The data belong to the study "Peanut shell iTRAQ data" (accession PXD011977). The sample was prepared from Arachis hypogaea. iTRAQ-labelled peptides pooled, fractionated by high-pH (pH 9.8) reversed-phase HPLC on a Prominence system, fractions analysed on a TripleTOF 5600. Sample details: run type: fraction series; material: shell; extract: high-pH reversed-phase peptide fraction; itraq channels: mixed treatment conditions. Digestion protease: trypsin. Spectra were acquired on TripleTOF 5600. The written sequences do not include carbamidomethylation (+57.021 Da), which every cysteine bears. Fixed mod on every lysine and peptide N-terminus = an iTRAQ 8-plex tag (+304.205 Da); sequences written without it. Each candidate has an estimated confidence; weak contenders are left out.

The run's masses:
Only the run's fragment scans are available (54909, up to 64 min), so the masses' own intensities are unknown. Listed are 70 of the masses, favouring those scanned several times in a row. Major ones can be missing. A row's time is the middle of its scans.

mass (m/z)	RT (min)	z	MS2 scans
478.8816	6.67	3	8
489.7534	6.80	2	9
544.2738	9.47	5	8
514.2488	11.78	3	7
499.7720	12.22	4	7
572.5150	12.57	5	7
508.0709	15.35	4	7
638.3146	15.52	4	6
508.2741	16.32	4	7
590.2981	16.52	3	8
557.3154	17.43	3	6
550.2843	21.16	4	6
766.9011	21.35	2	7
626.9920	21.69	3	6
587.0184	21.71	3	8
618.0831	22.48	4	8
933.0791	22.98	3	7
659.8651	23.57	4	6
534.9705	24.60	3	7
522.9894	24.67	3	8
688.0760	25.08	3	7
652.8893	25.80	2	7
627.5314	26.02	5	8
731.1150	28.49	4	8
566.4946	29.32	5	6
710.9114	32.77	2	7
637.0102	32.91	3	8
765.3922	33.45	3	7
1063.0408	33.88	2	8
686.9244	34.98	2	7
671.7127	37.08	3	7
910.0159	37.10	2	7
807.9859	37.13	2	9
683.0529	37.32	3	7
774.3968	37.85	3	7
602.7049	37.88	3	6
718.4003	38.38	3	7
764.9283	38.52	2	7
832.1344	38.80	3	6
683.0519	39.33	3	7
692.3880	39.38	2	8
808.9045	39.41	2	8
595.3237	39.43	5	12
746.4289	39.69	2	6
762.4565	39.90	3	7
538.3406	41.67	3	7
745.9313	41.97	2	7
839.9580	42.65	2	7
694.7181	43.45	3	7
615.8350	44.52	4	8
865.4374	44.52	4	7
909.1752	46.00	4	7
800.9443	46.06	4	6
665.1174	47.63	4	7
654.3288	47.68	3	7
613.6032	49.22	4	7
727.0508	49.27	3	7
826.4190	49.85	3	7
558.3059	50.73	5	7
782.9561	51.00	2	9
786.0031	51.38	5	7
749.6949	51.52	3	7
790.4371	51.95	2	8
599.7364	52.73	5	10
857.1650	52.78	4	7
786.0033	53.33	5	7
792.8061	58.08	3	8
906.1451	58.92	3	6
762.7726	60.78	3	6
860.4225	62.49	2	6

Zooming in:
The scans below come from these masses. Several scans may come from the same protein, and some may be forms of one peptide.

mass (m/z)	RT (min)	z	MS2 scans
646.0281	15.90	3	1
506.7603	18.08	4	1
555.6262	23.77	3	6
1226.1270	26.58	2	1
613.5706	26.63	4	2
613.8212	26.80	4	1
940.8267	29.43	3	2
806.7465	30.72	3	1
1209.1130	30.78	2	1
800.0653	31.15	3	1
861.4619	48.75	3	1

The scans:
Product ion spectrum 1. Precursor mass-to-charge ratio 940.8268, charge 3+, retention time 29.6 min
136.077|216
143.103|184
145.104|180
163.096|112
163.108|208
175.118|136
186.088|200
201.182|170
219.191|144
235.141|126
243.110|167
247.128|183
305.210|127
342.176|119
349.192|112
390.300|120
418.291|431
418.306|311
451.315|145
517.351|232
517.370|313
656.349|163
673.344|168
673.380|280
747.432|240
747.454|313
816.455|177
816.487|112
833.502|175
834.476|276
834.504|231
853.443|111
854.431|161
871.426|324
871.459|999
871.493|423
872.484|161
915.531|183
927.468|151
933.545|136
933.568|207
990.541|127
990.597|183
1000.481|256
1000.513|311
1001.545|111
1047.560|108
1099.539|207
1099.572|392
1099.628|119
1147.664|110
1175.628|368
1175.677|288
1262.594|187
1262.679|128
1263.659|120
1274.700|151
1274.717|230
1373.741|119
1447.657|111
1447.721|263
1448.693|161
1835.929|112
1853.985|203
Fragment matches: imm(Y) (136.077), y(1) (175.118), internal GQ (186.088), internal GGQ (243.110), intact tag (305.210), internal VGGQ (342.176), a(1) (390.300), b(1) (418.291), b(2) (517.370), y(6)-NH3 (656.349), b(4) (747.454), b(5)-H2O (816.487), b(5) (834.476), y(8)-H2O (853.443), y(8)-NH3 (854.431), y(8) (871.459), b(6)-H2O (915.531), b(6) (933.545), b(7) (990.597), y(9) (1000.513), y(10) (1099.572), a(9) (1147.664), b(9) (1175.677), b(10) (1274.717), y(13) (1447.721)
Best match: IVTESVGGQVVGQYVEPTPVQSSR (prob. 99%)
From: Late embryogenesis abundant protein (Ahy_B09g100138, N1NKG9)

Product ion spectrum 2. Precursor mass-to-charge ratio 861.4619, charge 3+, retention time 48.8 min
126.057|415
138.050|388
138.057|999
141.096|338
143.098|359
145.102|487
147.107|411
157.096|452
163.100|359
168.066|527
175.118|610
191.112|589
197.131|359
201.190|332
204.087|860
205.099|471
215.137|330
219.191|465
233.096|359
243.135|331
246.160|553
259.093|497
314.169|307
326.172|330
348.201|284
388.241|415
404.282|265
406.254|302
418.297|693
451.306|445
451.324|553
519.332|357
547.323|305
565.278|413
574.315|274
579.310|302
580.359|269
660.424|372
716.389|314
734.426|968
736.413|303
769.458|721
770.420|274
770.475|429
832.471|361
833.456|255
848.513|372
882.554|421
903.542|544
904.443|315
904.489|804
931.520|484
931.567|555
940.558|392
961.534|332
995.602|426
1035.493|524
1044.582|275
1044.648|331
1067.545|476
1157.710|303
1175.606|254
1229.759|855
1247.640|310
Fragment matches: -
Best match: no peptide assigned

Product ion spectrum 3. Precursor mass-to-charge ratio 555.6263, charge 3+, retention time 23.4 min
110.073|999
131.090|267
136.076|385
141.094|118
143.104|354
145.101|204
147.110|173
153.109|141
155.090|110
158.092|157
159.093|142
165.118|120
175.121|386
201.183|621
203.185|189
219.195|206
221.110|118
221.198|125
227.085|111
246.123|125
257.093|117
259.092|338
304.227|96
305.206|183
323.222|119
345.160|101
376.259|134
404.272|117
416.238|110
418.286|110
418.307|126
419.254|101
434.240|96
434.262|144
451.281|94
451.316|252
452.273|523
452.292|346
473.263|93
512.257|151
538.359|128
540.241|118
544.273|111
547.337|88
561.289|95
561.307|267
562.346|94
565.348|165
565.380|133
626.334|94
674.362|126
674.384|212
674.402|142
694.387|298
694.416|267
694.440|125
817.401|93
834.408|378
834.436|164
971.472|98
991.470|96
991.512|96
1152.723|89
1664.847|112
Fragment matches: imm(H) (110.073), y(1)-NH3 (158.092), y(1) (175.121), internal CLA (345.160), b(4)(2+) (416.238), b(1) (452.273), y(5)-NH3 (544.273), y(5) (561.307), y(6) (674.384), b(3) (694.416), y(7)-NH3 (817.401), y(7) (834.408), y(8) (971.472), b(5) (991.512)
Best match: FIEHCLATVDR (prob. 99%)
From: Purple acid phosphatase (Ahy_A08g041228, A0A445C231)

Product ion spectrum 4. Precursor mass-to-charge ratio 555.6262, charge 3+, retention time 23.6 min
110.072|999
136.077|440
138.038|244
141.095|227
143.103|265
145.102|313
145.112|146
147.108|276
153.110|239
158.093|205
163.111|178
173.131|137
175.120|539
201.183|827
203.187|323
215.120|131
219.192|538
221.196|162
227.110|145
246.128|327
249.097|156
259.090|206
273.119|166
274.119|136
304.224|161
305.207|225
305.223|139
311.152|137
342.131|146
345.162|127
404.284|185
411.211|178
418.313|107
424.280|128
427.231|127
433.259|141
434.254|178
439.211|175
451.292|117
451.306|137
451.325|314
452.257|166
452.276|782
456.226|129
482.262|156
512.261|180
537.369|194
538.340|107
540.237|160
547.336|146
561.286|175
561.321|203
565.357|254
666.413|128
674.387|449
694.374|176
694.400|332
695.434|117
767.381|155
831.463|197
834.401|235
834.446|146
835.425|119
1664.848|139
The same precursor as scan 3 and at about the same time. Shared peaks include scan 3's b(1), b(3), y(1), y(6) and y(7).
Fragment matches: imm(H) (110.072), y(1)-NH3 (158.093), y(1) (175.120), y(2)-NH3 (273.119), intact tag (305.207), a(1) (424.280), b(1) (452.276), a(2) (537.369), y(5) (561.286), b(2) (565.357), a(3) (666.413), y(6) (674.387), b(3) (694.400), b(4) (831.463), y(7) (834.401), precursor (1664.848)
Best match: FIEHCLATVDR (prob. 99%)
From: Purple acid phosphatase (Ahy_A08g041228, A0A445C231)

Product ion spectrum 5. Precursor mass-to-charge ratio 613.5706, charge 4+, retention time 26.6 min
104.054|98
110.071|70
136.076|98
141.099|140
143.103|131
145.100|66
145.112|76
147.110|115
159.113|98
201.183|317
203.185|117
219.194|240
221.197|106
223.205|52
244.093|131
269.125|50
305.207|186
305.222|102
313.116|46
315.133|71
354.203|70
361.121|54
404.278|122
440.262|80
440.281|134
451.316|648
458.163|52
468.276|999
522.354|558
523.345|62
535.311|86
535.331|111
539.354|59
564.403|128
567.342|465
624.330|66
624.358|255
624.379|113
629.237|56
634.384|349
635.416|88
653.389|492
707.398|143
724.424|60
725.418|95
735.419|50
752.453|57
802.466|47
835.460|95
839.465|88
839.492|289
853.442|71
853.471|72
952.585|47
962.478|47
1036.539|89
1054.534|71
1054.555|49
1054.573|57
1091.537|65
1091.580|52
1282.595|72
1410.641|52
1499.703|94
Fragment matches: imm(M) (104.054), imm(Y) (136.076), internal DQ (244.093), a(1) (440.281), y(1) (451.316), b(1) (468.276), y(2) (522.354), a(2) (539.354), b(2) (567.342), b(3) (624.358), y(3) (653.389), b(4)-H2O (707.398), b(4) (725.418), y(4) (752.453), b(5)-H2O (835.460), y(5) (839.492), b(5) (853.471), y(6) (952.585), b(8)-H2O (1036.539), b(8) (1054.555), b(10)-H2O (1282.595), b(11)-H2O (1410.641), b(12) (1499.703)
Best match: YVGTQSGGMDQAISVMAK (prob. 99%)
From: Galactokinase (Ahy_A01g001101, A0A445EM30)

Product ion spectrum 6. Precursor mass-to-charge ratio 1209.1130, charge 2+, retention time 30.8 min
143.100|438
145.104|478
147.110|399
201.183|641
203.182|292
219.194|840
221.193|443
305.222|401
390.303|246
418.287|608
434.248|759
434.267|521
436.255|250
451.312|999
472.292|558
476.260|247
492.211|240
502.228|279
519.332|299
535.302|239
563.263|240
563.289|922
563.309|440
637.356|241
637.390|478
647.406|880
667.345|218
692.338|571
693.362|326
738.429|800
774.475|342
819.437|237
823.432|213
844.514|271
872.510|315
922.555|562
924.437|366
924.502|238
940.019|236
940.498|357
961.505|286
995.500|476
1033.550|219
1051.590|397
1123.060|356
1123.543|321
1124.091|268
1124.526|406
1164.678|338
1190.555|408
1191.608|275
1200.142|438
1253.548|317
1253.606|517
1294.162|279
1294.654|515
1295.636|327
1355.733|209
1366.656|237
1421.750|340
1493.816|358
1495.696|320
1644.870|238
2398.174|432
Fragment matches: b(1) (434.248), y(1) (451.312), a(2) (535.302), b(2) (563.289), y(3) (637.390), y(4) (738.429), y(6) (922.555), b(6) (995.500), y(7) (1051.590), b(7) (1124.526), y(8) (1164.678), precursor-H2O(2+) (1200.142), b(8) (1253.606), b(9) (1366.656), y(11) (1493.816), b(10) (1495.696)
Best match: EEPYTAEEIEAITGEK (prob. 99%)
From: a variant or close relative of Galactokinase (Ahy_A01g001101, A0A445EM30)

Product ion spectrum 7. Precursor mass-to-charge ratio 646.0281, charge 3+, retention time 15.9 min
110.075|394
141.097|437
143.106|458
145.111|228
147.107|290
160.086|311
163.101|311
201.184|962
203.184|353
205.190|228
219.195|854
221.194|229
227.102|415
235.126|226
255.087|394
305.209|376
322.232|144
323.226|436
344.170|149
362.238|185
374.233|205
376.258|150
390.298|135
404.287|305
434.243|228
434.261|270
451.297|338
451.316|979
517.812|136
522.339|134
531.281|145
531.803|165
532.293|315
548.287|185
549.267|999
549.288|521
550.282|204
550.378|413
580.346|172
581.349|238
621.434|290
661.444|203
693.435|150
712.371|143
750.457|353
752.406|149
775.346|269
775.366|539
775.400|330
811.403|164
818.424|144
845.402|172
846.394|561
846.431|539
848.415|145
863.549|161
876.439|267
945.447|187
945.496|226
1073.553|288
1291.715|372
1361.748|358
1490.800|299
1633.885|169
Fragment matches: b(1) (434.261), y(1) (451.316), b(2)-H2O (531.281), b(2) (549.288), y(2) (550.378), y(3) (621.434), y(4) (750.457), b(4) (775.366), a(5) (818.424), b(5) (846.431), y(5) (863.549), b(6) (945.496), b(7) (1073.553)
Best match: EDPEAVQIEAVK (prob. 99%)
From: non-specific serine/threonine protein kinase (Ahy_B05g075294, A0A444Z0Y3)

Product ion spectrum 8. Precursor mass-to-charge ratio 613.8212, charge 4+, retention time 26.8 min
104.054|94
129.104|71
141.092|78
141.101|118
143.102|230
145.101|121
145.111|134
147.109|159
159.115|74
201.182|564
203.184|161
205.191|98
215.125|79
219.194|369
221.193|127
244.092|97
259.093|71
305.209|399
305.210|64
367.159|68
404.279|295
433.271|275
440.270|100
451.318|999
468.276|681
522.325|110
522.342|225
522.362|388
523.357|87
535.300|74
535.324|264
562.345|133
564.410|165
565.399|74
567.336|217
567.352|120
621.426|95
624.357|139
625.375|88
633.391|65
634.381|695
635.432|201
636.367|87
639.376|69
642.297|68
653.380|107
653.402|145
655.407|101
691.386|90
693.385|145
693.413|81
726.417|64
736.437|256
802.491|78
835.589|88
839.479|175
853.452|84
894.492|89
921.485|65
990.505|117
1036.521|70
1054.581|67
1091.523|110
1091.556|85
Fragment matches: imm(M) (104.054), y(1) (451.318), b(1) (468.276), y(2) (522.362), y(8)-H2O(2+) (567.336), b(2) (567.352), b(3) (624.357), y(3)-NH3 (636.367), y(3) (653.402), b(8)-H2O (1036.521)
Best match: YVGTQSGGMDQAISVMAK isolated at M+1 (prob. 25%); or anything else (prob. 75%)
From: Galactokinase (Ahy_A01g001101, A0A445EM30), if the peptide is right

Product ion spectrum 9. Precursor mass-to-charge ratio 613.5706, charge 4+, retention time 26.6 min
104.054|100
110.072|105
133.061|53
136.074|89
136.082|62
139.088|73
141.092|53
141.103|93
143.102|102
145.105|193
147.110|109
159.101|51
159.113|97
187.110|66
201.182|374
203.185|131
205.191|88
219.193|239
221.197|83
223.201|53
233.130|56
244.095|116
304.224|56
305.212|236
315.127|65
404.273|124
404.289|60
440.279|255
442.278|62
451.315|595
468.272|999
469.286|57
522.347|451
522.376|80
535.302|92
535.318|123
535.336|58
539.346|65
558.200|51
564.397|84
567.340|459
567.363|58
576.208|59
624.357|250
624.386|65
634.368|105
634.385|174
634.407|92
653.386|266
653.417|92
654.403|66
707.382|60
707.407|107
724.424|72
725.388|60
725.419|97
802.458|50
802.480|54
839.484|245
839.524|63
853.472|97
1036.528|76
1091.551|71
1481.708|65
Same precursor as scan 5 and at about the same time. Recurring here: that scan's b(2), b(3), b(4), b(5), y(1), y(2), y(3) and y(5).
Fragment matches: imm(M) (104.054), imm(Y) (136.074), intact tag (305.212), internal DQA (315.127), a(1) (440.279), y(1) (451.315), b(1) (468.272), y(2) (522.347), a(2) (539.346), b(2) (567.340), b(3) (624.357), y(3) (653.386), b(4)-H2O (707.407), b(4) (725.419), y(5) (839.484), b(5) (853.472), b(8)-H2O (1036.528), b(12)-H2O (1481.708)
Best match: YVGTQSGGMDQAISVMAK (prob. 99%)
From: Galactokinase (Ahy_A01g001101, A0A445EM30)

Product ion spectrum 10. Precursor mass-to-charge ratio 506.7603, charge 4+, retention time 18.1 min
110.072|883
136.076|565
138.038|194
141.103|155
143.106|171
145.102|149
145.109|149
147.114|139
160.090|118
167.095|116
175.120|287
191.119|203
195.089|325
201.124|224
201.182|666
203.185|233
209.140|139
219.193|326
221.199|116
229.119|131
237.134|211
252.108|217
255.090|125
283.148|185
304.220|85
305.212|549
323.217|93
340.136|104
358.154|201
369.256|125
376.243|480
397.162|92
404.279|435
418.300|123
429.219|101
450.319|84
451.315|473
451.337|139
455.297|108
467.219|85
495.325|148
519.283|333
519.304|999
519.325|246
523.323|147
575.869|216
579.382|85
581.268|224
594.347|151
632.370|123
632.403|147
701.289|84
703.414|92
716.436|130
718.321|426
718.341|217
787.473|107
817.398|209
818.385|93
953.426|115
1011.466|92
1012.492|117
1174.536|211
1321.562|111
Fragment matches: imm(H) (110.072), imm(Y) (136.076), y(1) (175.120), intact tag (305.212), b(1) (404.279), y(3) (467.219), b(2) (519.304), y(4) (581.268), b(3) (632.403), y(5)-NH3 (701.289), y(5) (718.321), y(6) (817.398), y(8) (1011.466), y(9) (1174.536)
Best match: VDIAFYGHVHNYER (prob. 99%)
From: Purple acid phosphatase (Ahy_A08g041228, A0A445C231)

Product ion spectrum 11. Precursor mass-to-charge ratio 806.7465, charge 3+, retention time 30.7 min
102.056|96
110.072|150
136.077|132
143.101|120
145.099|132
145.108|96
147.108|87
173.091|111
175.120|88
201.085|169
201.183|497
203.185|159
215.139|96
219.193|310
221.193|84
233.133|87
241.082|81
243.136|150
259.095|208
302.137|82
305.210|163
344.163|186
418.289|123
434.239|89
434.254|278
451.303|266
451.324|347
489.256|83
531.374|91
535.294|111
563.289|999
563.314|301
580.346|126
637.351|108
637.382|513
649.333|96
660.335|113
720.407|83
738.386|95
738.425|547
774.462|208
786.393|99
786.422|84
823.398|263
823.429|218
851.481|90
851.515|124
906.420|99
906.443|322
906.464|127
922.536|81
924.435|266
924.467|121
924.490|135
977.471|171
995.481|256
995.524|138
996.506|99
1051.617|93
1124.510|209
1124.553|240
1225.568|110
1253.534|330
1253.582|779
Fragment matches: imm(E) (102.056), imm(Y) (136.077), internal TA (173.091), internal AE (201.085), internal IT (215.139), internal EI (243.136), internal TAE (302.137), intact tag (305.210), b(1) (434.254), y(1) (451.324), a(2) (535.294), b(2) (563.289), y(3) (637.382), y(4)-H2O (720.407), y(11)-H2O(2+) (738.386), y(4) (738.425), b(4) (823.429), y(5) (851.515), b(5)-H2O (906.443), y(6) (922.536), b(5) (924.467), b(6)-H2O (977.471), b(6) (995.481), b(7) (1124.553), b(8) (1253.582)
Best match: EEPYTAEEIEAITGEK isolated at M+1 (prob. 99%)
From: a variant or close relative of Galactokinase (Ahy_A01g001101, A0A445EM30)

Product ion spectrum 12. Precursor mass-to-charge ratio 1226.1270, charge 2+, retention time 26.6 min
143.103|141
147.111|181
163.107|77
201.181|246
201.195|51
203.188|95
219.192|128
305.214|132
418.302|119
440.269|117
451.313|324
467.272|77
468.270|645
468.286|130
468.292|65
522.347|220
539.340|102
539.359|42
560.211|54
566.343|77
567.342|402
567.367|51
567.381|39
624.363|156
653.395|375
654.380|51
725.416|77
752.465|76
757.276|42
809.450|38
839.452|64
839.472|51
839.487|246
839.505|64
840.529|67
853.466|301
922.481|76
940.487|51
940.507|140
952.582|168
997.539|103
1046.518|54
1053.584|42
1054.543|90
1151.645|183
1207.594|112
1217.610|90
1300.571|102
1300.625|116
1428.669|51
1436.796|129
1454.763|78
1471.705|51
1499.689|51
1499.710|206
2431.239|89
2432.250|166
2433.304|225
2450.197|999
Same neutral mass as scan 5, at another charge and at about the same time. Recurring here: that scan's b(8), b(12), y(1), y(2), y(3), y(4), y(5) and y(6).
Fragment matches: intact tag (305.214), y(1) (451.313), b(1) (468.270), y(2) (522.347), a(2) (539.359), b(2) (567.342), b(3) (624.363), y(3) (653.395), b(4) (725.416), y(4) (752.465), y(5) (839.487), b(5) (853.466), b(6)-H2O (922.481), b(6) (940.507), y(6) (952.582), b(7) (997.539), b(8) (1054.543), precursor-NH3(2+) (1217.610), b(10) (1300.625), b(11) (1428.669), y(11) (1454.763), a(12) (1471.705), b(12) (1499.710)
Best match: YVGTQSGGMDQAISVMAK (prob. 99%)
From: Galactokinase (Ahy_A01g001101, A0A445EM30)

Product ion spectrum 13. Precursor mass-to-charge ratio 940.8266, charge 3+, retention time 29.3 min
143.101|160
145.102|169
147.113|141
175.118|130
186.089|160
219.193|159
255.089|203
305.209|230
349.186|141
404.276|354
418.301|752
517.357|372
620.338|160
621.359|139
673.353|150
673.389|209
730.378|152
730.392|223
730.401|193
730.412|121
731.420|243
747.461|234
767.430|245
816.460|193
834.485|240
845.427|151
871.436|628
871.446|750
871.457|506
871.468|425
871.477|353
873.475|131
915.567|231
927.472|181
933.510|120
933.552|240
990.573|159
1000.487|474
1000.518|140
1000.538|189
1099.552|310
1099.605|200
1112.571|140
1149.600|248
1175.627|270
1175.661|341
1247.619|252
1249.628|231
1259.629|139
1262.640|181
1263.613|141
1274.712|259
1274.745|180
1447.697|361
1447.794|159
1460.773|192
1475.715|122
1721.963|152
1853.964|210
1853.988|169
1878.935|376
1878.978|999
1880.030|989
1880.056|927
The same precursor as scan 1 and at about the same time. Shared peaks include that scan's b(6), b(9), b(10), y(1), y(8), y(9), y(10) and y(13).
Fragment matches: y(1) (175.118), intact tag (305.209), y(3) (349.186), b(1) (418.301), b(2) (517.357), y(6) (673.353), b(4) (747.461), b(5) (834.485), y(8) (871.468), b(6) (933.552), b(7) (990.573), y(9) (1000.518), y(10) (1099.552), b(9) (1175.661), y(11) (1262.640), b(10) (1274.712), y(13) (1447.697), b(14) (1721.963)
Best match: IVTESVGGQVVGQYVEPTPVQSSR (prob. 99%)
From: Late embryogenesis abundant protein (Ahy_B09g100138, N1NKG9)

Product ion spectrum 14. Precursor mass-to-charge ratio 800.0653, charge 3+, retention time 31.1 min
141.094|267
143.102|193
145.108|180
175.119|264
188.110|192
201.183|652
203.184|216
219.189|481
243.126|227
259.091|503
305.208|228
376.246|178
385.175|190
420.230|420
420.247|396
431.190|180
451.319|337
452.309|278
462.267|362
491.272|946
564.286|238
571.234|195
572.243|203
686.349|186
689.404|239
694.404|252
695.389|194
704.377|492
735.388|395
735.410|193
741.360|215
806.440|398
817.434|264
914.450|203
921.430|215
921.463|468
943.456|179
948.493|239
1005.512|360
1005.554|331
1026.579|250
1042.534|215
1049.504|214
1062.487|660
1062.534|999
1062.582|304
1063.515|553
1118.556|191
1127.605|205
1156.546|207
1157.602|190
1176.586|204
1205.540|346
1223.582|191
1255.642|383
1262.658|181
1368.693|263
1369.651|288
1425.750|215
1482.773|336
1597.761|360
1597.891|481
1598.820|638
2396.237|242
Fragment matches: y(1) (175.119), b(1) (420.247), internal PFAD (431.190), y(4) (462.267), b(2) (491.272), y(6)-H2O (686.349), y(6) (704.377), b(4) (735.388), b(5) (806.440), b(6) (921.463), y(8) (948.493), y(9) (1005.512), b(7) (1049.504), y(10) (1062.534), b(8)-H2O (1118.556), y(11)-H2O (1157.602), b(9) (1223.582), y(12) (1262.658)
Best match: DAPFADQSSIGGMINQSSLR (prob. 99%)
From: GYF domain-containing protein (Ahy_B06g084684, A0A444YSH4)

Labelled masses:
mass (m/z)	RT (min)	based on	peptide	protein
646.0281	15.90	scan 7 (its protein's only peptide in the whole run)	EDPEAVQIEAVK	non-specific serine/threonine protein kinase (A0A444Z0Y3) (rests on one peptide)
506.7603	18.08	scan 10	VDIAFYGHVHNYER	Purple acid phosphatase (A0A445C231)
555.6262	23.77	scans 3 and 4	FIEHCLATVDR	Purple acid phosphatase (A0A445C231)
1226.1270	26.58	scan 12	YVGTQSGGMDQAISVMAK	Galactokinase (A0A445EM30)
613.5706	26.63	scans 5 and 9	YVGTQSGGMDQAISVMAK	Galactokinase (A0A445EM30)
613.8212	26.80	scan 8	YVGTQSGGMDQAISVMAK isolated at M+1 (only a guess)	Galactokinase (A0A445EM30), if the peptide is right
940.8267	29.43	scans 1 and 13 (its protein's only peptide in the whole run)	IVTESVGGQVVGQYVEPTPVQSSR	Late embryogenesis abundant protein (N1NKG9) (rests on one peptide)
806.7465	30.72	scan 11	EEPYTAEEIEAITGEK isolated at M+1	a variant or close relative of Galactokinase (A0A445EM30)
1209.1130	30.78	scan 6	EEPYTAEEIEAITGEK	a variant or close relative of Galactokinase (A0A445EM30)
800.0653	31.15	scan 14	DAPFADQSSIGGMINQSSLR	GYF domain-containing protein (A0A444YSH4)
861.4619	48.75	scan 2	unknown	-

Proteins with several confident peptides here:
- Scans 3, 4 and 10: 2 peptides of Purple acid phosphatase (Ahy_A08g041228, A0A445C231). These scans cover residues 454-464 and 510-523 of its 630 residues.
- Scans 5, 6, 9, 11 and 12: 2 peptides of Galactokinase (Ahy_A01g001101, A0A445EM30) or of its close relatives. Scan 8 may belong here too.